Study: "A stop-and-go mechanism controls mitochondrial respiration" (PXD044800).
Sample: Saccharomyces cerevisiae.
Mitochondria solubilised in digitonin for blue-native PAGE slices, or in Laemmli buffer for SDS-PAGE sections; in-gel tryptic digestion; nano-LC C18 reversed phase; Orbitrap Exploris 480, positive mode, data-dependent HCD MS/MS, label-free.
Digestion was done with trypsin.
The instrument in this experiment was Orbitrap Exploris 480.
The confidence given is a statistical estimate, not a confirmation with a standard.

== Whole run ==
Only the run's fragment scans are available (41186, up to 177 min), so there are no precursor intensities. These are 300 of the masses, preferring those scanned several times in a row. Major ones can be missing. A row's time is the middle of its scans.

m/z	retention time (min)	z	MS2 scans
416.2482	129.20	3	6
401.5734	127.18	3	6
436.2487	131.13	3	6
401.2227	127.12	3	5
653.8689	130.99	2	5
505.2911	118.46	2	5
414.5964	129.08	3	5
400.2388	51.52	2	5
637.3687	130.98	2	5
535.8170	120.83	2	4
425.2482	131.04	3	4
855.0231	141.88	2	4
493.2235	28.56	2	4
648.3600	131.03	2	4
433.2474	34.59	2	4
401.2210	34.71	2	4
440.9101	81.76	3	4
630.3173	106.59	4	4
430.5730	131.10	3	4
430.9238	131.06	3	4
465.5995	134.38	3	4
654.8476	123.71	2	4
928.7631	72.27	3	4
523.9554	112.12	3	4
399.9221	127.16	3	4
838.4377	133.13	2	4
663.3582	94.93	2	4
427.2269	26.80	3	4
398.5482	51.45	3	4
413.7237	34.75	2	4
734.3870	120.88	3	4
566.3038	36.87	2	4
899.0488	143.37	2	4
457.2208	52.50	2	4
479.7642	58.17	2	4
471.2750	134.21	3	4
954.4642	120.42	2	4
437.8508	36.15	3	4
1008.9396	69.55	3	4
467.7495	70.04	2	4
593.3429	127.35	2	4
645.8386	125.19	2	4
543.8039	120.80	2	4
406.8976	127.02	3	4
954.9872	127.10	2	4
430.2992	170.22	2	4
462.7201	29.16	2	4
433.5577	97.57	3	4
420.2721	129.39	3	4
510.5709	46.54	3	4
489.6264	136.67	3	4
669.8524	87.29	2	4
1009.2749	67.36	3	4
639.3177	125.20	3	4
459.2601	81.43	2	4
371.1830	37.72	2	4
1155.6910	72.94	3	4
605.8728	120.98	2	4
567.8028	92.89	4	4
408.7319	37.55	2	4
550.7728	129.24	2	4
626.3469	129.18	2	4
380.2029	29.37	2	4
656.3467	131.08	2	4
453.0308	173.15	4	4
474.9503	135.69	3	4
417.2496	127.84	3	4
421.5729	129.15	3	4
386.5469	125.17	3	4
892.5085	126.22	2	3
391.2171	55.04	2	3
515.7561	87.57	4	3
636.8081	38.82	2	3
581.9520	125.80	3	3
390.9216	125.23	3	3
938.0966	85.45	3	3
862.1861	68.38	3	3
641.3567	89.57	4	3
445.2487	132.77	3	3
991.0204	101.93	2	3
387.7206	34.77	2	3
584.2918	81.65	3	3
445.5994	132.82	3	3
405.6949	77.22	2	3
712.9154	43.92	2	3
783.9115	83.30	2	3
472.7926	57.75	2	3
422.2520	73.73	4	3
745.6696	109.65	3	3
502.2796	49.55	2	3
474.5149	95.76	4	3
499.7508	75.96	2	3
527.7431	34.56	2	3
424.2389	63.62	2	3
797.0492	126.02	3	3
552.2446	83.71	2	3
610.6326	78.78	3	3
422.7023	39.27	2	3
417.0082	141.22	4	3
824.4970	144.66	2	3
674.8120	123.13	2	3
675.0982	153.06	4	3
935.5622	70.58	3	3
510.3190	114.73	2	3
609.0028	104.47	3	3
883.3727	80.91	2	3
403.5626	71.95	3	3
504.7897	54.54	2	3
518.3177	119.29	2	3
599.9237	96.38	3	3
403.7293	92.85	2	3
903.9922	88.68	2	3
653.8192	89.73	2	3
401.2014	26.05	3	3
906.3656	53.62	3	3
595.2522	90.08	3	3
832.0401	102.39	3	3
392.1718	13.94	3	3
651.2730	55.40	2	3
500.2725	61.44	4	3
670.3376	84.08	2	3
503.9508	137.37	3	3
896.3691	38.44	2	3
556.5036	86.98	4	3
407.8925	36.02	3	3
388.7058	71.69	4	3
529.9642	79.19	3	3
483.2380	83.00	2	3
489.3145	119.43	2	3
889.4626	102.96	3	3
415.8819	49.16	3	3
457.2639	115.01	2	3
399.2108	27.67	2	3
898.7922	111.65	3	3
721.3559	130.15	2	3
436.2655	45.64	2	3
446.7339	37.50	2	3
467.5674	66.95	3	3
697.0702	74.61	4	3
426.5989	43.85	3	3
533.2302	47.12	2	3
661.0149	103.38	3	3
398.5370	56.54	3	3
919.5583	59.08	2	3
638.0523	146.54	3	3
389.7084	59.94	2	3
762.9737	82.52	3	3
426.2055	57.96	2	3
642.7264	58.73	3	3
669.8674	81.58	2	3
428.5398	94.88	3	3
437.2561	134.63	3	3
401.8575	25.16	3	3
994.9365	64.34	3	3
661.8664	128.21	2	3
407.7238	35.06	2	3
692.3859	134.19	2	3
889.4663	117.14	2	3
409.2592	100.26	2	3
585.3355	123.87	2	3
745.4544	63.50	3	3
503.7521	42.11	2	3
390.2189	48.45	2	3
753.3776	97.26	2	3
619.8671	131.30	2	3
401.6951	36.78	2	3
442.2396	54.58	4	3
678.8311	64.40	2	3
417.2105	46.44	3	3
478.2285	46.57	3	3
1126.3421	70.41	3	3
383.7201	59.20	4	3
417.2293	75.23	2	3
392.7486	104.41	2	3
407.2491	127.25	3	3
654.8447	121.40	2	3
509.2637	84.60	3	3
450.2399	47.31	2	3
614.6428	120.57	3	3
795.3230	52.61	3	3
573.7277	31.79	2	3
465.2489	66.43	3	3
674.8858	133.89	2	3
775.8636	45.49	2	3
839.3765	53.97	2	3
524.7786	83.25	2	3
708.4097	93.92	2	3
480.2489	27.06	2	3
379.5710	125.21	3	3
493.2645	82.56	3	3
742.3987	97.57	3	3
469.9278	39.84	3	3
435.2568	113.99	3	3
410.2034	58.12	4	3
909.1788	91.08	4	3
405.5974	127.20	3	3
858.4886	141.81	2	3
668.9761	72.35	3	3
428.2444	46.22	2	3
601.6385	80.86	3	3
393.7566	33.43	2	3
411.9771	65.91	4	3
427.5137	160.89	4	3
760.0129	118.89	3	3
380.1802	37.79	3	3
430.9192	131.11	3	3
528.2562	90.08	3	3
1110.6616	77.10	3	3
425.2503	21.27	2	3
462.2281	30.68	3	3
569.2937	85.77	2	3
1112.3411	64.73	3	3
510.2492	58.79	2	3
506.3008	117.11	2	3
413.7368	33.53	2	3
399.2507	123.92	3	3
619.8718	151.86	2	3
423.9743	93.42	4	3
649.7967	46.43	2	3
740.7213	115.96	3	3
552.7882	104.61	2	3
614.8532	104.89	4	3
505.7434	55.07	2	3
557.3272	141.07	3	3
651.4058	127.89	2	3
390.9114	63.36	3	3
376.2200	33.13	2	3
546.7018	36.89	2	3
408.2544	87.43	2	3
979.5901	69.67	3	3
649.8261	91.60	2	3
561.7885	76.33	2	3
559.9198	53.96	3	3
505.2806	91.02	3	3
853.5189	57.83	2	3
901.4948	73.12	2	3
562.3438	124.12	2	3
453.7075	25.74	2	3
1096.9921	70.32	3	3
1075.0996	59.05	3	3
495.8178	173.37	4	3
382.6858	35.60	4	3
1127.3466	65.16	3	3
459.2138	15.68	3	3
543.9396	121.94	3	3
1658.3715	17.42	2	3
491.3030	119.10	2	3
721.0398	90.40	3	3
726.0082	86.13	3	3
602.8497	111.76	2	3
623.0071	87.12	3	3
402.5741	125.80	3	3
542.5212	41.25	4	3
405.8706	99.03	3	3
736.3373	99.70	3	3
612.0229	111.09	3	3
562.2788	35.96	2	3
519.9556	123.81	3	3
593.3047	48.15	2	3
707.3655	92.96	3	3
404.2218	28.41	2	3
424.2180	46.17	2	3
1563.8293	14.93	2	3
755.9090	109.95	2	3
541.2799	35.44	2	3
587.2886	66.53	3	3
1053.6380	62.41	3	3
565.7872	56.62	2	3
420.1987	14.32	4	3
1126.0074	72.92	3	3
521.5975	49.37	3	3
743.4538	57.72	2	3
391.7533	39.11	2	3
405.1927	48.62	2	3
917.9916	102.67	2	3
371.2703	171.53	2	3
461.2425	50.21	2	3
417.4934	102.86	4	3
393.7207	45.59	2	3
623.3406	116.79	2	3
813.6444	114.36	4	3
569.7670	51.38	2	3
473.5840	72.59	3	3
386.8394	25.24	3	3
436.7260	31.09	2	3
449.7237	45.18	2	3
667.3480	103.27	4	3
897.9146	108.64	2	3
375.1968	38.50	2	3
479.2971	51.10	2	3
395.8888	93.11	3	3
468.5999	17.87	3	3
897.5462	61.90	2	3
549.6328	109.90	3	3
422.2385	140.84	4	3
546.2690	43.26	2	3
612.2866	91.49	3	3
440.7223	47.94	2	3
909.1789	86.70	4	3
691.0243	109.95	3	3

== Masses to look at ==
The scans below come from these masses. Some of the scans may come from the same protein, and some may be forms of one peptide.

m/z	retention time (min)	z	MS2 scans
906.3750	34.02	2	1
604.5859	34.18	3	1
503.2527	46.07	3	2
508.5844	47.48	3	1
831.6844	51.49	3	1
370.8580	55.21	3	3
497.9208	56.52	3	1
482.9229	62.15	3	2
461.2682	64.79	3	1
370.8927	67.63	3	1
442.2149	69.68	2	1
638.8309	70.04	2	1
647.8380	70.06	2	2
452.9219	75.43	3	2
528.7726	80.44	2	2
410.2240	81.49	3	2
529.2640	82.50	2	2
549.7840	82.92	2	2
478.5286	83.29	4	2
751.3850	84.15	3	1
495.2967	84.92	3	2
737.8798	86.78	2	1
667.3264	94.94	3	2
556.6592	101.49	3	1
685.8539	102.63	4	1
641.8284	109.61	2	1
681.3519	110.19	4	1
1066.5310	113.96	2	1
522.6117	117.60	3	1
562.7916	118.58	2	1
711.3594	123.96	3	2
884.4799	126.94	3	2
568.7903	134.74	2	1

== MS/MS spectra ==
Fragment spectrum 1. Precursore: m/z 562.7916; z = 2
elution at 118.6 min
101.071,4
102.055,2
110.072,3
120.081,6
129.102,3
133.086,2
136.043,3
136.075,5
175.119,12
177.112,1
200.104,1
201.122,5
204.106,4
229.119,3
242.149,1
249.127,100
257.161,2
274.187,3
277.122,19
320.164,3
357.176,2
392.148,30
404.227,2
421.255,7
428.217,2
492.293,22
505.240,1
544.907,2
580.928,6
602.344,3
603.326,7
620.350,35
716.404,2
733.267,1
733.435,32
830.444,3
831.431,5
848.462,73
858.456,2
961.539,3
Marked peaks: {"a2": 249.127, "y7": 848.462, "y5": 620.350, "y6": 733.435, "b3": 392.148, "y4": 492.293, "b2": 277.122, "y1": 175.119, "y3": 421.255, "y5-17": 603.326, "F immonium": 120.081, "internal LD-28": 201.122, "y7-17": 831.431, "Q immonium": 101.071, "a1": 136.043, "internal LD": 229.119, "y8": 961.539, "y2": 274.187, "y7-18": 830.444, "y6-17": 716.404, "y2-17": 257.161, "internal DLQ": 357.176, "y3-17": 404.227, "internal LQ": 242.149, "internal QA": 200.104}
Proposed peptides:
* M[Dioxidation]LDLQAFVR 90%
Source protein: Mitochondrial escape protein 2 (YME2, P32843)

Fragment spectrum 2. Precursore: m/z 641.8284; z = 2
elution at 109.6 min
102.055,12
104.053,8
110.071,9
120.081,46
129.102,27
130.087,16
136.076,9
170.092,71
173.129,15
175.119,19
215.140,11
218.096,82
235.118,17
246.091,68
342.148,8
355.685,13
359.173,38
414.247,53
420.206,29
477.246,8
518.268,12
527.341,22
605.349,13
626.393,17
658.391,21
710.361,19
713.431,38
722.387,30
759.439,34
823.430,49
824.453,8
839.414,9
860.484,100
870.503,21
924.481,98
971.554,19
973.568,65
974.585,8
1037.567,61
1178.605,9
Marked peaks: {"y8-64": 860.484, "y8": 924.481, "a2": 218.096, "b2": 246.091, "y9-64": 973.568, "y9": 1037.567, "y7": 823.430, "b3": 359.173, "y7-64": 759.439, "y6": 722.387, "y6-64": 658.391, "y1": 175.119, "b3-17": 342.148, "M immonium": 104.053}
Proposed peptides:
* NMLTTSLM[Oxidation]SIR 99%
Source protein: Mitochondrial escape protein 2 (YME2, P32843)

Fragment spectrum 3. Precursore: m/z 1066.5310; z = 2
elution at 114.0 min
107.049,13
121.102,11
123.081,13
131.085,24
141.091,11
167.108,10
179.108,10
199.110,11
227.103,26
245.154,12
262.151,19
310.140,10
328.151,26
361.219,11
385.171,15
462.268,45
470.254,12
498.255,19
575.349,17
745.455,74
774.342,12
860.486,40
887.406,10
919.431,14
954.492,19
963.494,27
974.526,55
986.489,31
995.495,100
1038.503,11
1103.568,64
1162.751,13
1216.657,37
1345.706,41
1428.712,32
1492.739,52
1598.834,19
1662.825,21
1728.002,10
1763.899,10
Marked peaks: {"y18^2": 995.495, "y7": 745.455, "y10": 1103.568, "y9": 974.526, "y13": 1492.739, "y4": 462.268, "y12": 1345.706, "y8": 860.486, "y11": 1216.657, "y18-18^2": 986.489, "y18-64^2": 963.494, "internal PET": 328.151, "internal PE": 227.103, "y15": 1662.825, "y2": 262.151, "internal PETGI": 498.255, "y15-64": 1598.834, "y5": 575.349, "internal PETG": 385.171, "y3": 361.219, "internal PE-28": 199.110, "y16": 1763.899, "internal PET-18": 310.140}
Proposed peptides:
* AAPETGIM[Oxidation]ELENN[Deamidated]GLITVSR 99%
Source protein: Mitochondrial escape protein 2 (YME2, P32843)

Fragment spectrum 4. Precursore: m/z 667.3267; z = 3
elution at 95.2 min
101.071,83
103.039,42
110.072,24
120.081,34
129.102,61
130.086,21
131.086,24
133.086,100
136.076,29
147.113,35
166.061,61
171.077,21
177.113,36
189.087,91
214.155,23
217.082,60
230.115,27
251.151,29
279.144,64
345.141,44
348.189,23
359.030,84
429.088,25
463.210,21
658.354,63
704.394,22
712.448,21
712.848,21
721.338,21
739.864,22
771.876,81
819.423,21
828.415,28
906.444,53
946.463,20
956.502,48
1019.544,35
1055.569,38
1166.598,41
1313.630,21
Marked peaks: {"a2": 189.087, "Q immonium": 101.071, "y13^2": 771.876, "y1-18": 129.102, "b2": 217.082, "y8": 906.444, "b3": 345.141, "y10": 1166.598, "y9": 1019.544, "y1": 147.113, "F immonium": 120.081, "y14^2": 828.415, "internal TQ": 230.115, "y3": 348.189, "y6": 704.394, "y11": 1313.630, "y7": 819.423, "b12^2": 712.848, "y1-17": 130.086, "y4": 463.210}
Proposed peptides:
* SEQITQM[Oxidation]FLSDKIDSNK 99%
Source protein: Mitochondrial escape protein 2 (YME2, P32843)

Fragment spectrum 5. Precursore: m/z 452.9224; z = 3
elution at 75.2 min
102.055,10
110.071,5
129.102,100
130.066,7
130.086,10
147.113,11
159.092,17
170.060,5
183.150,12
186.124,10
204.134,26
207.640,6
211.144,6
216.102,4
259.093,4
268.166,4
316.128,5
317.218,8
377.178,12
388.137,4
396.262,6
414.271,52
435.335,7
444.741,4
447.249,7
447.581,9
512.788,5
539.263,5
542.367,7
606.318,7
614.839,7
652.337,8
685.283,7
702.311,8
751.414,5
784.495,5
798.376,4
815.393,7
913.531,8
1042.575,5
Marked peaks: {"y1-18": 129.102, "y4": 414.271, "y2": 204.134, "W immonium": 159.092, "internal PL-28": 183.150, "y1": 147.113, "y1-17": 130.086, "y2-18": 186.124, "E immonium": 102.055, "precursor-17^3 13C": 447.581, "y3": 317.218, "y8": 913.531, "b5": 702.311, "b6": 815.393, "y5": 542.367, "b5-17": 685.283, "y10^2": 614.839, "y10-17^2": 606.318, "precursor-17^3": 447.249, "y4-18": 396.262, "y4^2": 207.640, "internal PL": 211.144, "internal WE": 316.128, "y9-18^2": 512.788, "y9": 1042.575, "y7": 784.495, "internal EEE": 388.137, "internal PLG": 268.166, "internal EE": 259.093, "b6-17": 798.376}
Proposed peptides:
* KWEEELKPLGK 99%
Source protein: Mitochondrial escape protein 2 (YME2, P32843)

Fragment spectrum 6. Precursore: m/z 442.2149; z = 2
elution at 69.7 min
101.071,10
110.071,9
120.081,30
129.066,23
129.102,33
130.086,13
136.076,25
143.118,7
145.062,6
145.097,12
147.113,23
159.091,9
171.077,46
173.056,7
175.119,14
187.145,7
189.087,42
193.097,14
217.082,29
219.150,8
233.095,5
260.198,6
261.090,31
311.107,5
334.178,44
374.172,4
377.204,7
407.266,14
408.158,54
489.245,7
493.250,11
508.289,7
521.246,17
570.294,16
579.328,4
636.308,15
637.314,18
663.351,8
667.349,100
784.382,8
Marked peaks: {"y5": 667.349, "internal PM[Dioxidation]F": 408.158, "y5^2": 334.178, "a2": 189.087, "y1-18": 129.102, "internal PM[Dioxidation]": 261.090, "F immonium": 120.081, "b2": 217.082, "y1": 147.113, "internal PM[Dioxidation]FL": 521.246, "y4": 570.294, "y3": 407.266, "y1-17": 130.086, "y2": 260.198, "internal PM[Dioxidation]-28": 233.095, "internal M[Dioxidation]F": 311.107}
Proposed peptides:
* TDPM[Dioxidation]FLK 90%
Source protein: Mitochondrial escape protein 2 (YME2, P32843)

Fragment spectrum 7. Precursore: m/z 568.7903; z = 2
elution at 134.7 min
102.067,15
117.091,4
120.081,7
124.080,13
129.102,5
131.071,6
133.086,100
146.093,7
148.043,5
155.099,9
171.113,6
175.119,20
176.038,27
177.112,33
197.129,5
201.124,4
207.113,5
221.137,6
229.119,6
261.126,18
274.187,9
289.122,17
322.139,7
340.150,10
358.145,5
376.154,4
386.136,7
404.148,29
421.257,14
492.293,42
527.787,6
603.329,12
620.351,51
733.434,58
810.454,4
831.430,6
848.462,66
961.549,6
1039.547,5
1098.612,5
Relative to scan 1, the neutral mass is about 12.00 Da heavier. The peaks in common include scan 1's y1, y2, y3, y4, y5, y6, y7 and y8. Shifted by that mass: scan 1's b2 to 289.122, b3 to 404.148.
Marked peaks: {"y7": 848.462, "y6": 733.434, "y5": 620.351, "y4": 492.293, "b3": 404.148, "b1": 176.038, "y1": 175.119, "a2": 261.126, "b2": 289.122, "y3": 421.257, "y5-17": 603.329, "b3-64": 340.150, "y2": 274.187, "F immonium": 120.081, "b3-18": 386.136, "internal LD": 229.119, "y8": 961.549, "y7-17": 831.430, "a1": 148.043, "internal LD-28": 201.124, "a3": 376.154}
Proposed peptides:
* [Formyl]-M[Oxidation]LDLQAFVR 90%
Source protein: Mitochondrial escape protein 2 (YME2, P32843)

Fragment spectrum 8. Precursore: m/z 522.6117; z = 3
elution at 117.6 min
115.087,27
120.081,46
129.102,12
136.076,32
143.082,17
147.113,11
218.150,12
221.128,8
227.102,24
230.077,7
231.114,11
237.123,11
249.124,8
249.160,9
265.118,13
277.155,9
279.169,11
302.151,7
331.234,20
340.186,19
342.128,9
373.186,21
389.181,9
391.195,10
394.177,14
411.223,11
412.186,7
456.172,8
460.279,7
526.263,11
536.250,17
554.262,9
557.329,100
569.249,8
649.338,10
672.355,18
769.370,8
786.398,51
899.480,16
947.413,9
Marked peaks: {"y5": 557.329, "y7": 786.398, "F immonium": 120.081, "Y immonium": 136.076, "a2": 115.087, "internal PE": 227.102, "b4-18": 373.186, "y3": 331.234, "internal PEL": 340.186, "y6": 672.355, "b5-18": 536.250, "b2": 143.082, "y8": 899.480, "internal FTY-18": 394.177, "internal TY": 265.118, "y1-18": 129.102, "y2": 218.150, "y1": 147.113, "internal FT-18": 231.114, "internal PELA": 411.223, "internal TY-28": 237.123, "y5^2": 279.169, "a5": 526.263, "b4": 391.195, "b6-18": 649.338, "internal YL-28": 249.160, "b5": 554.262, "internal DPE": 342.128, "internal YL": 277.155, "y7-17": 769.370, "internal NDPE": 456.172, "internal FT": 249.124, "internal FT-28": 221.128, "internal ND": 230.077, "internal FTY": 412.186, "y4": 460.279}
Proposed peptides:
* AAFTYLINDPELAK 99%
Source protein: Mitochondrial escape protein 2 (YME2, P32843)

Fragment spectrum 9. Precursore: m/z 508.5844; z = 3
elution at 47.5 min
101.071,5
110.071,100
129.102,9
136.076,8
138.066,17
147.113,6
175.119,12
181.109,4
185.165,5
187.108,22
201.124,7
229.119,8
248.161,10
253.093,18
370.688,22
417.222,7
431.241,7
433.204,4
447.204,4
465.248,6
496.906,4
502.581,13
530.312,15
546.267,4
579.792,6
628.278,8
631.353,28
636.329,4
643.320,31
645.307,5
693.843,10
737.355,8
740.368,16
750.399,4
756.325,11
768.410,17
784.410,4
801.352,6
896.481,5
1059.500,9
Marked peaks: {"H immonium": 110.071, "y5": 631.353, "b2": 253.093, "y6": 768.410, "y4": 530.312, "precursor-18^3": 502.581, "y1": 175.119, "b6": 756.325, "y11^2": 693.843, "y8": 1059.500, "internal DL": 229.119, "b5": 628.278, "y3": 417.222, "internal DL-28": 201.124, "y9^2": 579.792, "b4": 465.248, "y7": 896.481, "Q immonium": 101.071, "y6-18": 750.399, "b7^2": 447.204, "y10^2": 636.329}
Proposed peptides:
* HDLVM[Dioxidation]QHTLQNR 90%
Source protein: Mitochondrial escape protein 2 (YME2, P32843)

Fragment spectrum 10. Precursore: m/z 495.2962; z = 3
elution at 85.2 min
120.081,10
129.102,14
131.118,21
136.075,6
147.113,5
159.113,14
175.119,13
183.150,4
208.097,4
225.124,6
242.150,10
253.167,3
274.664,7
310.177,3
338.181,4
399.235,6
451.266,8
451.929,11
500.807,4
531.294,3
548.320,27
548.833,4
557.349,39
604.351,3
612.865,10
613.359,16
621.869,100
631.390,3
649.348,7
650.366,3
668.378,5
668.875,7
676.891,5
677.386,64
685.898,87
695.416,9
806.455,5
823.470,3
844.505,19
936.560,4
Marked peaks: {"y10^2": 621.869, "y11^2": 685.898, "y11-17^2": 677.386, "y9^2": 557.349, "y4": 548.320, "y7": 844.505, "y10-17^2": 613.359, "y1": 175.119, "b2": 242.150, "y10-18^2": 612.865, "y3": 451.266, "y4^2": 274.664, "Y immonium": 136.075, "internal EIR": 399.235, "b2-17": 225.124, "y11-18^2": 676.891, "b8": 936.560, "y9-17^2": 548.833, "y8^2": 500.807, "y2": 338.181, "y4-17": 531.294}
Proposed peptides:
* LQEIRPAKPLYR 99%
Source protein: Mitochondrial escape protein 2 (YME2, P32843)

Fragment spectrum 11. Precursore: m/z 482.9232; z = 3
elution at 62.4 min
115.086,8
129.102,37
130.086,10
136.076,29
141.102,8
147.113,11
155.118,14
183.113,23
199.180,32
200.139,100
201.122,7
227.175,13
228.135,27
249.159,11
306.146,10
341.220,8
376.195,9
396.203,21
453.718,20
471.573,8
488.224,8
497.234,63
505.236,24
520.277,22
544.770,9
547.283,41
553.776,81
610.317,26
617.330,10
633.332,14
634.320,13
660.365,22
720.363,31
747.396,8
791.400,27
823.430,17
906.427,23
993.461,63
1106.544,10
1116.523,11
Marked peaks: {"a2": 200.139, "y10^2": 553.776, "y9^2": 497.234, "y9": 993.461, "internal LI-28": 199.180, "y6": 720.363, "b2": 228.135, "y7": 791.400, "y11^2": 610.317, "y4": 505.236, "internal LS-18": 183.113, "y8": 906.427, "y7^2": 396.203, "y8^2": 453.718, "y5": 633.332, "internal LI": 227.175, "y10": 1106.544, "y3": 376.195, "y10-18^2": 544.770, "y9-18^2": 488.224, "b3": 341.220, "internal LS": 201.122}
Proposed peptides:
* NLILSDASKENSR 99%
Source protein: Mitochondrial escape protein 2 (YME2, P32843)

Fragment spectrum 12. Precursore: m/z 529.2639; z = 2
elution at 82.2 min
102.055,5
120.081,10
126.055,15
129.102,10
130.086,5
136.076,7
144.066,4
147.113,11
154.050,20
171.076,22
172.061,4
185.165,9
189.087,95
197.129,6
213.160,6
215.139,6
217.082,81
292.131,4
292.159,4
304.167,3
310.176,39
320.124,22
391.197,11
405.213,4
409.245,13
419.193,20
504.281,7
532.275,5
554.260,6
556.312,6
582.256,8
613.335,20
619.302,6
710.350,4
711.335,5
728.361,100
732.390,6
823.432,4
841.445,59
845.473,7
Marked peaks: {"y6": 728.361, "a2": 189.087, "b2": 217.082, "y7": 841.445, "y2": 310.176, "internal N[Deamidated]GF": 320.124, "internal N[Deamidated]GFV": 419.193, "y5": 613.335, "y3": 409.245, "y1": 147.113, "y1-18": 129.102, "F immonium": 120.081, "Y immonium": 136.076, "y4": 556.312, "y6-17": 711.335, "y1-17": 130.086, "E immonium": 102.055, "internal GFV": 304.167}
Proposed peptides:
* SEIN[Deamidated]GFVYK 99%
Source protein: Mitochondrial escape protein 2 (YME2, P32843)

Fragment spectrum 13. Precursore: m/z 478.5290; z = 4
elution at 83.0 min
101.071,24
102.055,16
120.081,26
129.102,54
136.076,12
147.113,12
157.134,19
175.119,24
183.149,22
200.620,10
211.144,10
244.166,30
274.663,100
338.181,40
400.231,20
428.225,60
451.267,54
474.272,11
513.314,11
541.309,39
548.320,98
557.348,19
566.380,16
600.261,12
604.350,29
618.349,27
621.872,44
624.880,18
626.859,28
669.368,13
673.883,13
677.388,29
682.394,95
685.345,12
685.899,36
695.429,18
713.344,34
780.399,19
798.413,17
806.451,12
Compared with scan 10, this peptide measures about 427.22 Da heavier. Shared peaks include that scan's y1, y2, y3, y4, y4^2, y9^2, y10^2 and y11^2. Moved by the same mass: scan 10's b2 to 669.368 (b6 here).
Marked peaks: {"y4^2": 274.663, "y4": 548.320, "b12^2": 682.394, "b4": 428.225, "y3": 451.267, "y10^2": 621.872, "y2": 338.181, "b5": 541.309, "y11^2": 685.899, "y11-17^2": 677.388, "b11^2": 618.349, "Q immonium": 101.071, "y1": 175.119, "internal PL-28": 183.149, "a4": 400.231, "y9^2": 557.348, "b7-18": 780.399, "b7": 798.413, "E immonium": 102.055, "b6": 669.368, "b12-17^2": 673.883, "Y immonium": 136.076, "precursor-17^4": 474.272, "a5": 513.314, "internal PL": 211.144}
Proposed peptides:
* DRGVLQEIRPAKPLYR 99%
Source protein: Mitochondrial escape protein 2 (YME2, P32843)

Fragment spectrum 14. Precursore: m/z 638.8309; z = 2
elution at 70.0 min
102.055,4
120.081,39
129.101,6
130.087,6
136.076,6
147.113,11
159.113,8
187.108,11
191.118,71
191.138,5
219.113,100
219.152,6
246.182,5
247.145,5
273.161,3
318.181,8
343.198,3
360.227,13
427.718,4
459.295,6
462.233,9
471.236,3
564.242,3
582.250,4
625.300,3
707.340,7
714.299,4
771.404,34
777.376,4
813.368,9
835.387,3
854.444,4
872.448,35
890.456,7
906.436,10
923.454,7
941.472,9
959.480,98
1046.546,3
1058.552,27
Marked peaks: {"b2": 219.113, "y10": 959.480, "a2": 191.118, "F immonium": 120.081, "y9": 872.448, "y8": 771.404, "y11": 1058.552, "y3": 360.227, "y1": 147.113, "internal VS": 187.108, "y10-18": 941.472, "internal VS-28": 159.113, "b3": 318.181, "y4": 459.295, "internal FV-28": 219.152, "y1-17": 130.087, "y1-18": 129.101, "internal FV": 247.145, "y2": 246.182, "y9-18": 854.444, "y9-18^2": 427.718, "y3-17": 343.198, "y10-18^2": 471.236}
Proposed peptides:
* AFVSTGD[Dehydrated]GTVNVK 50%
* AFVSTGDGT[Dehydrated]VNVK 35%
The peaks do not settle the modification site.
Source protein: Mitochondrial escape protein 2 (YME2, P32843)

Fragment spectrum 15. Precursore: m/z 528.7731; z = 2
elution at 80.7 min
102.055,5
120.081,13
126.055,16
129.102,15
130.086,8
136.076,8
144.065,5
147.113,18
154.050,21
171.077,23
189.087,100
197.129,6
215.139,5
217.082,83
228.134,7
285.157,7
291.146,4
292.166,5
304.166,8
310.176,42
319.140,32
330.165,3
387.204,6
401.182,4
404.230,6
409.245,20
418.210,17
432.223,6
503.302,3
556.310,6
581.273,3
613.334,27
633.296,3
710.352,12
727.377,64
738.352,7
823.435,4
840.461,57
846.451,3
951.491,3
Against scan 12, this peptide measures about 0.98 Da lighter. The peaks in common include that scan's b2, y1, y2, y3, y4 and y5. Shifted by that mass: that scan's y6 to 727.377, y7 to 840.461.
Marked peaks: {"a2": 189.087, "b2": 217.082, "y6": 727.377, "y7": 840.461, "y2": 310.176, "internal NGF": 319.140, "y5": 613.334, "y3": 409.245, "y1": 147.113, "internal NGFV": 418.210, "y1-18": 129.102, "F immonium": 120.081, "y6-17": 710.352, "y1-17": 130.086, "internal GFV": 304.166, "Y immonium": 136.076, "internal IN": 228.134, "internal ING": 285.157, "y4": 556.310, "internal INGF": 432.223, "E immonium": 102.055, "y2-18": 292.166, "y7-17": 823.435, "y8-18": 951.491, "b3": 330.165}
Proposed peptides:
* SEINGFVYK 99%
Source protein: Mitochondrial escape protein 2 (YME2, P32843)

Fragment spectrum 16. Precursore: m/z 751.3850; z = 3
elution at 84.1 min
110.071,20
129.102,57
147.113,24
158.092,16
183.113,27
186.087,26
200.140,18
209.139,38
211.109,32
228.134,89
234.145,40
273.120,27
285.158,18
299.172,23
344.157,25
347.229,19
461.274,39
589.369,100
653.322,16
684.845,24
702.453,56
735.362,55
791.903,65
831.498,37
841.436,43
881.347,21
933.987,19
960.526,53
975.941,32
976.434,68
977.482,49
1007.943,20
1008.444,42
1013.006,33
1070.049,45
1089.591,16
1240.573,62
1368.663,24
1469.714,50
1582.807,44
Marked peaks: {"y5": 589.369, "b2": 228.134, "y13^2": 791.903, "y10": 1240.573, "y1-18": 129.102, "y6": 702.453, "y12^2": 735.362, "y8": 960.526, "y12": 1469.714, "y17^2": 977.482, "y19^2": 1070.049, "y13": 1582.807, "y14^2": 841.436, "y2": 234.145, "y4": 461.274, "y7": 831.498, "y18^2": 1013.006, "b2-17": 211.109, "internal NAS": 273.120, "internal NA": 186.087, "internal ASNA": 344.157, "y11": 1368.663, "y1": 147.113, "y11^2": 684.845, "b3": 299.172, "y16^2": 933.987, "y3": 347.229, "a2": 200.140, "internal NAV": 285.158, "internal NA-28": 158.092, "b7-17": 653.322, "y9": 1089.591}
Proposed peptides:
* INASNAVITKC[Trioxidation]EEEIKNLSK 90%
Source protein: Mitochondrial escape protein 2 (YME2, P32843)

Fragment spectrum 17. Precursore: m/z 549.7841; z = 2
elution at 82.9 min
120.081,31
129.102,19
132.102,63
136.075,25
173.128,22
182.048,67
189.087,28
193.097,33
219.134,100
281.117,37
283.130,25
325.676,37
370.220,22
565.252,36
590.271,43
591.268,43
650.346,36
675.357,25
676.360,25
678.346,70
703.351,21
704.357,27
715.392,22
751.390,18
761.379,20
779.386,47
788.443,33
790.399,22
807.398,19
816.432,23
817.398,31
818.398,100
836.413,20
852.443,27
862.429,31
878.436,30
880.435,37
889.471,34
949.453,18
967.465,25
Marked peaks: {"y2": 219.134, "b5": 678.346, "y1": 132.102, "b6": 779.386, "b7": 880.435, "b4": 565.252, "a5": 650.346, "F immonium": 120.081, "b7-18": 862.429, "a7": 852.443, "b8": 967.465, "b4^2": 283.130, "b7-64": 816.432, "b6-64": 715.392, "b6-18": 761.379, "a6": 751.390, "b8-18": 949.453}
Proposed peptides:
* FRNM[Oxidation]LTTSL 99%
Source protein: Mitochondrial escape protein 2 (YME2, P32843)

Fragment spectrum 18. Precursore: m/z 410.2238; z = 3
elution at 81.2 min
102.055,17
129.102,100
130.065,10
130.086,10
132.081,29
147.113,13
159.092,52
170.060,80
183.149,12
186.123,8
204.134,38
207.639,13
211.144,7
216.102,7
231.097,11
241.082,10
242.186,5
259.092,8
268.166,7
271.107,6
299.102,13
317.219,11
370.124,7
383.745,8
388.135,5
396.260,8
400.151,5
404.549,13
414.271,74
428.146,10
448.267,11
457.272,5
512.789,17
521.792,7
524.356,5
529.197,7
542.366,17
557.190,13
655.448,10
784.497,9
Relative to scan 5, this peptide measures about 128.10 Da lighter. The peaks in common include scan 5's y1, y2, y3, y4, y4^2, y5 and y7.
Marked peaks: {"y1-18": 129.102, "y4": 414.271, "W immonium": 159.092, "y2": 204.134, "E immonium": 102.055, "y5": 542.366, "y9-18^2": 512.789, "y4^2": 207.639, "y1": 147.113, "precursor-17^3": 404.549, "internal PL-28": 183.149, "y3": 317.219, "y8-18^2": 448.267, "internal EE-28": 231.097, "internal EE-18": 241.082, "y1-17": 130.086, "y6": 655.448, "y7": 784.497, "y2-18": 186.123, "internal EE": 259.092, "y4-18": 396.260, "y7-18^2": 383.745, "internal EEE-18": 370.124, "internal PL": 211.144, "y9^2": 521.792, "internal PLG": 268.166, "y8^2": 457.272, "internal LK": 242.186, "internal EEE": 388.135}
Proposed peptides:
* WEEELKPLGK 99%
Source protein: Mitochondrial escape protein 2 (YME2, P32843)

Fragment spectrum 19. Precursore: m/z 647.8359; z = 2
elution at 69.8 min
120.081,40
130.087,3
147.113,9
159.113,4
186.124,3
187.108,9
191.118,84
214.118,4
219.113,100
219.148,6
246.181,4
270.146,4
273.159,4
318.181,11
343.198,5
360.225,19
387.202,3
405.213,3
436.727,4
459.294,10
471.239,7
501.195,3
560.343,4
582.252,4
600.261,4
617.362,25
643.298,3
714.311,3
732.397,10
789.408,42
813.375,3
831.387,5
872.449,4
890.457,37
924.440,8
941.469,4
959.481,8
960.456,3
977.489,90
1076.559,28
Marked peaks: {"b2": 219.113, "y10": 977.489, "a2": 191.118, "y8": 789.408, "F immonium": 120.081, "y9": 890.457, "y11": 1076.559, "y6": 617.362, "y3": 360.225, "b3": 318.181, "y4": 459.294, "internal VS": 187.108, "y1": 147.113, "y10-18": 959.481, "y3-17": 343.198, "internal VN": 214.118, "internal VS-28": 159.113, "y9-18^2": 436.727, "y5": 560.343, "y2": 246.181, "y9-18": 872.449, "b4-18": 387.202, "internal VN-28": 186.124, "b4": 405.213, "y1-17": 130.087, "y10-17": 960.456}
Proposed peptides:
* AFVSTGDGTVNVK 99%
Source protein: Mitochondrial escape protein 2 (YME2, P32843)

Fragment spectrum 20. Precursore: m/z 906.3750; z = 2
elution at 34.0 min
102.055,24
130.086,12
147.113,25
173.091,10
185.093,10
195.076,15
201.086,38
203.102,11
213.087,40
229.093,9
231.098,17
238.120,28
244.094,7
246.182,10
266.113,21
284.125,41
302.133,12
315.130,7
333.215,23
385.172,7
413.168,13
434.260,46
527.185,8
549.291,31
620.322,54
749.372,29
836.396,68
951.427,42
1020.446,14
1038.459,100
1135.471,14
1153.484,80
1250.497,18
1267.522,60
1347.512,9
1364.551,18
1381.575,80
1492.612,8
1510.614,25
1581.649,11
Marked peaks: {"y10": 1038.459, "y11": 1153.484, "y13": 1381.575, "y8": 836.396, "y12": 1267.522, "y6": 620.322, "y4": 434.260, "y9": 951.427, "b3-18": 284.125, "b2-18": 213.087, "internal AE": 201.086, "y5": 549.291, "y7": 749.372, "y14": 1510.614, "y1": 147.113, "a1": 102.055, "y3": 333.215, "y13-17": 1364.551, "y12-17": 1250.497, "b2": 231.098, "y11-18": 1135.471, "y10-18": 1020.446, "b4-18": 413.168, "b3": 302.133, "y1-17": 130.086, "a2": 203.102, "y15": 1581.649, "internal TA": 173.091, "y2": 246.182, "internal NN": 229.093, "y14-18": 1492.612, "internal EN": 244.094, "internal AEN": 315.130}
Proposed peptides:
* ETAENNDSDSEADTSVK 99%
Source protein: Mitochondrial escape protein 2 (YME2, P32843)

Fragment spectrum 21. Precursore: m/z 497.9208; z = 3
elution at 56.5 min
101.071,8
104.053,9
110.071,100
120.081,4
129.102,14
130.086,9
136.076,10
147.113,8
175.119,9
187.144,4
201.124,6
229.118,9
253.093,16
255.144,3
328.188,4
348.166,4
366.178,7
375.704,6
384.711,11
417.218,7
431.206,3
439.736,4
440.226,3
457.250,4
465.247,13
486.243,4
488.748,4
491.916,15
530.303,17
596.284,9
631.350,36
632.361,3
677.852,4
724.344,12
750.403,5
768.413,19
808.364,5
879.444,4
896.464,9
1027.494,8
Against scan 9, this peptide measures about 31.99 Da lighter. Shared peaks include that scan's b2, b4, y1, y3, y4, y5, y6 and y7. Shifted by that mass, divided by the ion's charge: that scan's b5 to 596.284, b6 to 724.344, b7^2 to 431.206, y8 to 1027.494, y11^2 to 677.852.
Marked peaks: {"H immonium": 110.071, "y5": 631.350, "y6": 768.413, "y4": 530.303, "b2": 253.093, "precursor-18^3": 491.916, "b4": 465.247, "b6": 724.344, "y6^2": 384.711, "b5": 596.284, "y1": 175.119, "y7": 896.464, "M immonium": 104.053, "internal DL": 229.118, "y8": 1027.494, "Q immonium": 101.071, "y3": 417.218, "b3": 366.178, "y6-18^2": 375.704, "internal DL-28": 201.124, "y6-18": 750.403, "y7-18^2": 439.736, "b3-18": 348.166, "internal DLV": 328.188, "y11^2": 677.852, "y7-17": 879.444, "y7-17^2": 440.226, "b7^2": 431.206}
Proposed peptides:
* HDLVMQHTLQNR 99%
Source protein: Mitochondrial escape protein 2 (YME2, P32843)

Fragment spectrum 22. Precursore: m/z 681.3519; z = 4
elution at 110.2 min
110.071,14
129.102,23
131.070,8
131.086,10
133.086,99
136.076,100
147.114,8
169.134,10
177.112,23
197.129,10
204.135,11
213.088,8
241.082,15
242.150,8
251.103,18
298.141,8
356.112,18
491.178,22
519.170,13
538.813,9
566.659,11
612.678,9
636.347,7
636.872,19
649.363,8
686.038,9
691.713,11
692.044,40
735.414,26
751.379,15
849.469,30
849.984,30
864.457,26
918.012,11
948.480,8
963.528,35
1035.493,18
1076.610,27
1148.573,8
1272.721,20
Marked peaks: {"Y immonium": 136.076, "y8": 963.528, "y9": 1076.610, "y19^3": 735.414, "y7": 864.457, "y1-18": 129.102, "a4": 491.178, "y11": 1272.721, "y11^2": 636.872, "b3": 356.112, "b2": 241.082, "y6": 751.379, "H immonium": 110.071, "b4": 519.170, "y16^2": 918.012, "y15^3": 566.659, "y2": 204.135, "internal PV": 197.129, "internal PV-28": 169.134, "y9^2": 538.813, "a2": 213.088, "internal PEA": 298.141, "internal LQ": 242.150, "y1": 147.114, "y5": 636.347}
Proposed peptides:
* [Glu->pyro-Glu]-EEDYLQQHPEAKPVIVIDRFEGK 70%
Source protein: Mitochondrial escape protein 2 (YME2, P32843), if the peptide is right

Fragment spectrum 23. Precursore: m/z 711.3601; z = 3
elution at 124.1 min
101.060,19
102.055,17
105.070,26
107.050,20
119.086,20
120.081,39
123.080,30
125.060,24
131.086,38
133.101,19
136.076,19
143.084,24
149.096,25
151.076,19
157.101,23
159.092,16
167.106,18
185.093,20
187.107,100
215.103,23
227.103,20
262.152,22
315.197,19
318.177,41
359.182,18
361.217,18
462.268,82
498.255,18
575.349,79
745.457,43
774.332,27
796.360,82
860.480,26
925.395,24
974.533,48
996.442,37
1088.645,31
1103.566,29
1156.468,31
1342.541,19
Same neutral mass as scan 3, in a different charge state, but 10 min later. Shared peaks include scan 3's y2, y3, y4, y5, y7, y8, y9 and y10.
Marked peaks: {"y4": 462.268, "y5": 575.349, "y9": 974.533, "y7": 745.457, "y10": 1103.566, "y8": 860.480, "b2": 143.084, "y2": 262.152, "y3": 361.217, "internal PETGI": 498.255, "E immonium": 102.055}
Proposed peptides:
* AAPETGIM[Oxidation]ELENN[Deamidated]GLITVSR 85%
Source protein: Mitochondrial escape protein 2 (YME2, P32843)

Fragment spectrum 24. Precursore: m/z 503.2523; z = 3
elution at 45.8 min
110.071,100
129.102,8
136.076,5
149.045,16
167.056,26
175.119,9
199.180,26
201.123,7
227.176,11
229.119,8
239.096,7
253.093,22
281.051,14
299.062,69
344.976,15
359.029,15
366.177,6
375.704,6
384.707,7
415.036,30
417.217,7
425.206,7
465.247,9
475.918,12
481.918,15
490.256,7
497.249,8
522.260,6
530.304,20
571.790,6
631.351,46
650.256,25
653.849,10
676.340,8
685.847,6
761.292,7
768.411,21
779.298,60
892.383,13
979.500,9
Relative to scan 21, the neutral mass is about 15.99 Da heavier. Recurring here: that scan's b3, b4, y1, y3, y4, y5, y6 and y6^2. Shifted by that mass, divided by the ion's charge: that scan's y11^2 to 685.847.
Marked peaks: {"H immonium": 110.071, "y5": 631.351, "b2": 253.093, "y6": 768.411, "y4": 530.304, "precursor-64^3": 481.918, "y11-64^2": 653.849, "b4": 465.247, "y1": 175.119, "y8-64": 979.500, "b6-64": 676.340, "precursor-18^3": 497.249, "y3": 417.217, "y8-64^2": 490.256, "y6^2": 384.707, "b3": 366.177, "y11^2": 685.847, "y6-18^2": 375.704, "y8^2": 522.260, "y9^2": 571.790}
Proposed peptides:
* HDLVM[Oxidation]QHTLQNR 99%
Source protein: Mitochondrial escape protein 2 (YME2, P32843)

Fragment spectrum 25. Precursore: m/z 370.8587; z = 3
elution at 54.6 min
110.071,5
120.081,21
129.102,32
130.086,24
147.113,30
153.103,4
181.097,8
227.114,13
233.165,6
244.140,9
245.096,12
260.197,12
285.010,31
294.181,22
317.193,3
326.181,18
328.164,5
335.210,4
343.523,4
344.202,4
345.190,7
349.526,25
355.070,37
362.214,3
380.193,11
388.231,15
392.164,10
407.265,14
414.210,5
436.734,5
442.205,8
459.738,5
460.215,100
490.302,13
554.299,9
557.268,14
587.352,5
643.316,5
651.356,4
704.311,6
Compared with scan 6, this peptide measures about 227.14 Da heavier. Shared peaks include that scan's y1, y2 and y3.
Marked peaks: {"b4": 460.215, "y1-18": 129.102, "y1": 147.113, "precursor-64^3": 349.526, "y1-17": 130.086, "y5-64^2": 294.181, "F immonium": 120.081, "y5^2": 326.181, "b5": 557.268, "y3": 407.265, "b2-17": 227.114, "y4-64": 490.302, "internal PM[Oxidation]": 245.096, "y2": 260.197, "internal PM[Oxidation]F": 392.164, "b2": 244.140, "y4": 554.299, "b4-18": 442.205, "b3": 345.190, "y5-64": 587.352, "b3-17": 328.164, "y5": 651.356, "a3": 317.193}
Proposed peptides:
* SRTDPM[Oxidation]FLK 99%
Source protein: Mitochondrial escape protein 2 (YME2, P32843)

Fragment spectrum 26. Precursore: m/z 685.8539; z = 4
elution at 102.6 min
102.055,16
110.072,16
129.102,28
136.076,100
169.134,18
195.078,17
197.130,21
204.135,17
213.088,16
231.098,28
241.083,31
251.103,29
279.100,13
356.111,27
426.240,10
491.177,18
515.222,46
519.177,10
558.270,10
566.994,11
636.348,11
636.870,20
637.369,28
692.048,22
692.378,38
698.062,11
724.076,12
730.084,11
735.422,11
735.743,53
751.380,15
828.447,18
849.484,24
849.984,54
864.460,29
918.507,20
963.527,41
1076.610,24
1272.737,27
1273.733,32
Marked peaks: {"Y immonium": 136.076, "y8": 963.527, "y11 13C": 1273.733, "b2-18": 241.083, "y7": 864.460, "internal DY-28": 251.103, "y11^2 13C": 637.369, "y1-18": 129.102, "a2": 231.098, "b3-18": 356.111, "y11": 1272.737, "y15^2": 849.484, "y9": 1076.610, "internal PV": 197.130, "y11^2": 636.870, "internal PV-28": 169.134, "y2": 204.135, "a1": 102.055, "H immonium": 110.072, "y6": 751.380, "internal DY": 279.100, "y5": 636.348, "y19^3": 735.422, "b4-18": 519.177}
Proposed peptides:
* EEDYLQQHPEAKPVIVIDRFEGK 90%
Source protein: Mitochondrial escape protein 2 (YME2, P32843)

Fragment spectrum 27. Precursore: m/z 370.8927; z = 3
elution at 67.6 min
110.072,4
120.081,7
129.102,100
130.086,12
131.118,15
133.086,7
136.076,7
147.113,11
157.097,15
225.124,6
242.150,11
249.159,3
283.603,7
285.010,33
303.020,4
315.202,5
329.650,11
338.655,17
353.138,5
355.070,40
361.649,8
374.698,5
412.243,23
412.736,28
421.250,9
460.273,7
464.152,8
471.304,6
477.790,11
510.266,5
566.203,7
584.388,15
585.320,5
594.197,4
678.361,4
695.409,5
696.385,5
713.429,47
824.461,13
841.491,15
Marked peaks: {"a2": 129.102, "y6": 713.429, "y7-17^2": 412.736, "y7-18^2": 412.243, "y5": 584.388, "b2": 157.097, "y7": 841.491, "y7-17": 824.461, "y1-17": 130.086, "internal LQ": 242.150, "y8^2": 477.790, "y1": 147.113, "y7^2": 421.250, "y4": 471.304, "y3": 315.202}
Proposed peptides:
* GVLQEIRPAK 99%
Source protein: Mitochondrial escape protein 2 (YME2, P32843)

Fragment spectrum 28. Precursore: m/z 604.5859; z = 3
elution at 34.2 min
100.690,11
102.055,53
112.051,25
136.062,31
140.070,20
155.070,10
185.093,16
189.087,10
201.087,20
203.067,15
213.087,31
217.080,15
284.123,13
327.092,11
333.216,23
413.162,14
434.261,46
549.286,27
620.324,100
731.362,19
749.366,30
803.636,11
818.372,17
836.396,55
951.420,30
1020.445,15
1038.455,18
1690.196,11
Same neutral mass as scan 20, in a different charge state and at about the same time. Shared peaks include scan 20's y3, y4, y5, y6, y7, y8, y9 and y10.
Marked peaks: {"y6": 620.324, "y8": 836.396, "a1": 102.055, "y4": 434.261, "b2-18": 213.087, "y9": 951.420, "y7": 749.366, "y5": 549.286, "y3": 333.216, "internal AE": 201.087, "y7-18": 731.362, "y10": 1038.455, "y10-18": 1020.445, "internal DS": 203.067, "internal SE": 217.080, "b4-18": 413.162, "b3-18": 284.123, "internal TS": 189.087}
Proposed peptides:
* ETAENNDSDSEADTSVK 99%
Source protein: Mitochondrial escape protein 2 (YME2, P32843)

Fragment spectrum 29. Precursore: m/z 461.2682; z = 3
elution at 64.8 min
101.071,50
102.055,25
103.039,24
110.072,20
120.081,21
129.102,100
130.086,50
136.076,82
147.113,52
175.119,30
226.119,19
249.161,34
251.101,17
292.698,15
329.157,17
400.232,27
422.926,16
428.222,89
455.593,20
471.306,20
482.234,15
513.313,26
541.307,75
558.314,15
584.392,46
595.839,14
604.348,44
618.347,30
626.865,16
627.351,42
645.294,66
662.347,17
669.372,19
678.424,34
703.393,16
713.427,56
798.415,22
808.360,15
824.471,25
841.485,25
Against scan 27, the neutral mass is about 271.13 Da heavier. Recurring here: scan 27's y1, y4, y5, y6 and y7. Moved by the same mass: that scan's b2 to 428.222 (b4 here).
Marked peaks: {"y1-18": 129.102, "b4": 428.222, "b5": 541.307, "y6": 713.427, "y1": 147.113, "Q immonium": 101.071, "y1-17": 130.086, "y5": 584.392, "b11^2": 618.347, "a4": 400.232, "a5": 513.313, "E immonium": 102.055, "y7": 841.485, "y7-17": 824.471, "b7": 798.415, "y4": 471.306, "precursor-17^3": 455.593, "b6": 669.372, "b3": 329.157, "y11^3": 422.926, "y5^2": 292.698}
Proposed peptides:
* DRGVLQEIRPAK 99%
Source protein: Mitochondrial escape protein 2 (YME2, P32843)

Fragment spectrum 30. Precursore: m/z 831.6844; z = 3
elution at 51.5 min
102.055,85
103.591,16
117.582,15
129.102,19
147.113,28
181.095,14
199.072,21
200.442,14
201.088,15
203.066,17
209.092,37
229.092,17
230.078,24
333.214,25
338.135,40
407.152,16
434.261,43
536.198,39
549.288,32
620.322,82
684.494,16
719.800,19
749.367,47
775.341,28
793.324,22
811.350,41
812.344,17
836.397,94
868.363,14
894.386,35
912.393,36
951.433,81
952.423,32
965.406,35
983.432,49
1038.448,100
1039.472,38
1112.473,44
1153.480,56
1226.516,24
Relative to scan 28, this peptide measures about 681.30 Da heavier. Recurring here: that scan's y3, y4, y5, y6, y7, y8, y9 and y10.
Marked peaks: {"y10": 1038.448, "y8": 836.397, "E immonium": 102.055, "y6": 620.322, "y9": 951.433, "y11": 1153.480, "b9": 983.432, "y7": 749.367, "b10": 1112.473, "y4": 434.261, "b7": 811.350, "b3": 338.135, "b5-18": 536.198, "b2": 209.092, "b8": 912.393, "b8-18": 894.386, "y5": 549.288, "y1": 147.113, "y3": 333.214, "b11": 1226.516, "internal ND": 230.078, "y1-18": 129.102, "internal DS": 203.066, "internal NN": 229.092, "b4-18": 407.152, "internal AE": 201.088, "a2": 181.095}
Proposed peptides:
* [Glu->pyro-Glu]-EPESEKETAENNDSDSEADTSVK 75%
Source protein: Mitochondrial escape protein 2 (YME2, P32843), if the peptide is right

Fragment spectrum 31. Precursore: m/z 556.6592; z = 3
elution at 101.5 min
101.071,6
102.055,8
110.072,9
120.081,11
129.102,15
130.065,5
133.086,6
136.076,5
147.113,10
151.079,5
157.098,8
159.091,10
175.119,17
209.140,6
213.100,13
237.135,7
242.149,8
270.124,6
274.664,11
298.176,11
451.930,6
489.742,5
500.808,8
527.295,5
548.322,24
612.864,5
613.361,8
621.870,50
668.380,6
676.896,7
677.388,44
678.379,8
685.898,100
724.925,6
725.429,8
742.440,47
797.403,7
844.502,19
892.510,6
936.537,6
Against scan 10, the neutral mass is about 184.09 Da heavier. Shared peaks include scan 10's y1, y4, y4^2, y7, y8^2, y10^2 and y11^2.
Marked peaks: {"y11^2": 685.898, "y10^2": 621.870, "y12^2": 742.440, "y11-17^2": 677.388, "y4": 548.322, "y7": 844.502, "y1": 175.119, "b3": 298.176, "y4^2": 274.664, "y8^2": 500.808, "E immonium": 102.055, "internal LQ": 242.149, "y10-17^2": 613.361, "a2": 157.098, "y11-18^2": 676.896, "Q immonium": 101.071, "Y immonium": 136.076, "internal QEIR": 527.295, "y10-18^2": 612.864}
Proposed peptides:
* [Formyl]-GVLQEIRPAKPLYR 80%
Source protein: Mitochondrial escape protein 2 (YME2, P32843), if the peptide is right

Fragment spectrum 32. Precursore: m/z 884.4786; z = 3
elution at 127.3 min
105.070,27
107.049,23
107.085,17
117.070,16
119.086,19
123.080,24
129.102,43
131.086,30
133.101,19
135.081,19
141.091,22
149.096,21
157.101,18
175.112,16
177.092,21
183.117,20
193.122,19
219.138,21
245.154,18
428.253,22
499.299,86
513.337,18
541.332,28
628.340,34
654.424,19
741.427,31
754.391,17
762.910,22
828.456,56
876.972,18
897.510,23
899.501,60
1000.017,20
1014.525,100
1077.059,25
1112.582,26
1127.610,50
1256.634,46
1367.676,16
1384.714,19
Marked peaks: {"y10": 1014.525, "y5": 499.299, "y9": 899.501, "y8": 828.456, "y11": 1127.610, "y12": 1256.634, "y6": 628.340, "y7": 741.427, "b5": 541.332, "y20^2": 1112.582, "b19^2": 1077.059, "b8": 897.510, "b4": 428.253, "b13^2": 762.910, "b6": 654.424, "y13": 1384.714, "a5": 513.337, "b15^2": 876.972, "b13-17^2": 754.391, "y13-17": 1367.676}
Proposed peptides:
* KAEVILNEKELQEIDASLEPLGGR 99%
Source protein: Mitochondrial escape protein 2 (YME2, P32843)

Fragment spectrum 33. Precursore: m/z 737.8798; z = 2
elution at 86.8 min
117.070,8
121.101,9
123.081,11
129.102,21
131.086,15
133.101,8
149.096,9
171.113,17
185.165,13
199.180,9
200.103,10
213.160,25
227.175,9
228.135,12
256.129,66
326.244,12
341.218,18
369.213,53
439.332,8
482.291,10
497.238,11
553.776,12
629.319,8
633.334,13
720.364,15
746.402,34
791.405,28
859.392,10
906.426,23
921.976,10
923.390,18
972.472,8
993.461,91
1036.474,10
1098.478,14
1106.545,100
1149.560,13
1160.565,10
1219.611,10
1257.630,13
Compared with scan 11, the neutral mass is about 28.00 Da heavier. Shared peaks include that scan's y5, y6, y7, y8, y9, y9^2, y10 and y10^2. Shifted by that mass: scan 11's b2 to 256.129, b3 to 369.213.
Marked peaks: {"y10": 1106.545, "y9": 993.461, "b2": 256.129, "b3": 369.213, "y7": 791.405, "y8": 906.426, "a3": 341.218, "y6": 720.364, "y5": 633.334, "a2": 228.135, "y10^2": 553.776, "y9^2": 497.238, "b4": 482.291, "internal LI": 227.175, "internal LI-28": 199.180}
Proposed peptides:
* [Formyl]-NLILSDASKENSR 80%
Source protein: Mitochondrial escape protein 2 (YME2, P32843), if the peptide is right

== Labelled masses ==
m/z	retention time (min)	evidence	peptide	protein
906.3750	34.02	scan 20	ETAENNDSDSEADTSVK	YME2
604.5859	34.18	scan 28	ETAENNDSDSEADTSVK	YME2
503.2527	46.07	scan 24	HDLVM[Oxidation]QHTLQNR	YME2
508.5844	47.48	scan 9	HDLVM[Dioxidation]QHTLQNR	YME2
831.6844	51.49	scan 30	[Glu->pyro-Glu]-EPESEKETAENNDSDSEADTSVK (uncertain)	YME2, if the peptide is right
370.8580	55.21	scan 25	SRTDPM[Oxidation]FLK	YME2
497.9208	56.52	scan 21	HDLVMQHTLQNR	YME2
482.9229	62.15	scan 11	NLILSDASKENSR	YME2
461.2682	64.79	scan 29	DRGVLQEIRPAK	YME2
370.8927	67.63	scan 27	GVLQEIRPAK	YME2
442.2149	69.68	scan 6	TDPM[Dioxidation]FLK	YME2
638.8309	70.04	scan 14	AFVSTGD[Dehydrated]GTVNVK (site uncertain)	YME2
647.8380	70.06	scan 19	AFVSTGDGTVNVK	YME2
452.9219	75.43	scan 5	KWEEELKPLGK	YME2
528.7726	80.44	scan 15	SEINGFVYK	YME2
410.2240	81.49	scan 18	WEEELKPLGK	YME2
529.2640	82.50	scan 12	SEIN[Deamidated]GFVYK	YME2
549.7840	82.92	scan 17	FRNM[Oxidation]LTTSL	YME2
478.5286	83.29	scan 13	DRGVLQEIRPAKPLYR	YME2
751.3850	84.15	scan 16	INASNAVITKC[Trioxidation]EEEIKNLSK	YME2
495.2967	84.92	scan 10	LQEIRPAKPLYR	YME2
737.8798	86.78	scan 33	[Formyl]-NLILSDASKENSR (uncertain)	YME2, if the peptide is right
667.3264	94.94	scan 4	SEQITQM[Oxidation]FLSDKIDSNK	YME2
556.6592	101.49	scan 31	[Formyl]-GVLQEIRPAKPLYR (uncertain)	YME2, if the peptide is right
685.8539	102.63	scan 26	EEDYLQQHPEAKPVIVIDRFEGK	YME2
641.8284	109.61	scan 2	NMLTTSLM[Oxidation]SIR	YME2
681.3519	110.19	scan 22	[Glu->pyro-Glu]-EEDYLQQHPEAKPVIVIDRFEGK (uncertain)	YME2, if the peptide is right
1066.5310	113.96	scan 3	AAPETGIM[Oxidation]ELENN[Deamidated]GLITVSR	YME2
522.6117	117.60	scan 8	AAFTYLINDPELAK	YME2
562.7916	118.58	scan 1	M[Dioxidation]LDLQAFVR	YME2
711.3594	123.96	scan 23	AAPETGIM[Oxidation]ELENN[Deamidated]GLITVSR	YME2
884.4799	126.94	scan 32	KAEVILNEKELQEIDASLEPLGGR	YME2
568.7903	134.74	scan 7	[Formyl]-M[Oxidation]LDLQAFVR	YME2

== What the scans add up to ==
- Scans 1, 2, 3, 4, 5, 6, 7, 8, 9, 10, 11, 12, 13, 14, 15, 16, 17, 18, 19, 20, 21, 23, 24, 25, 26, 27, 28, 29 and 32: 22 peptides of Mitochondrial escape protein 2 (YME2, P32843). These scans cover residues 394-405, 419-427, 471-483, 492-536, 577-589, 619-668, 688-704, 734-783, 803-813 and 831-850 of its 850 residues. Scans 22, 30, 31 and 33 may belong here too.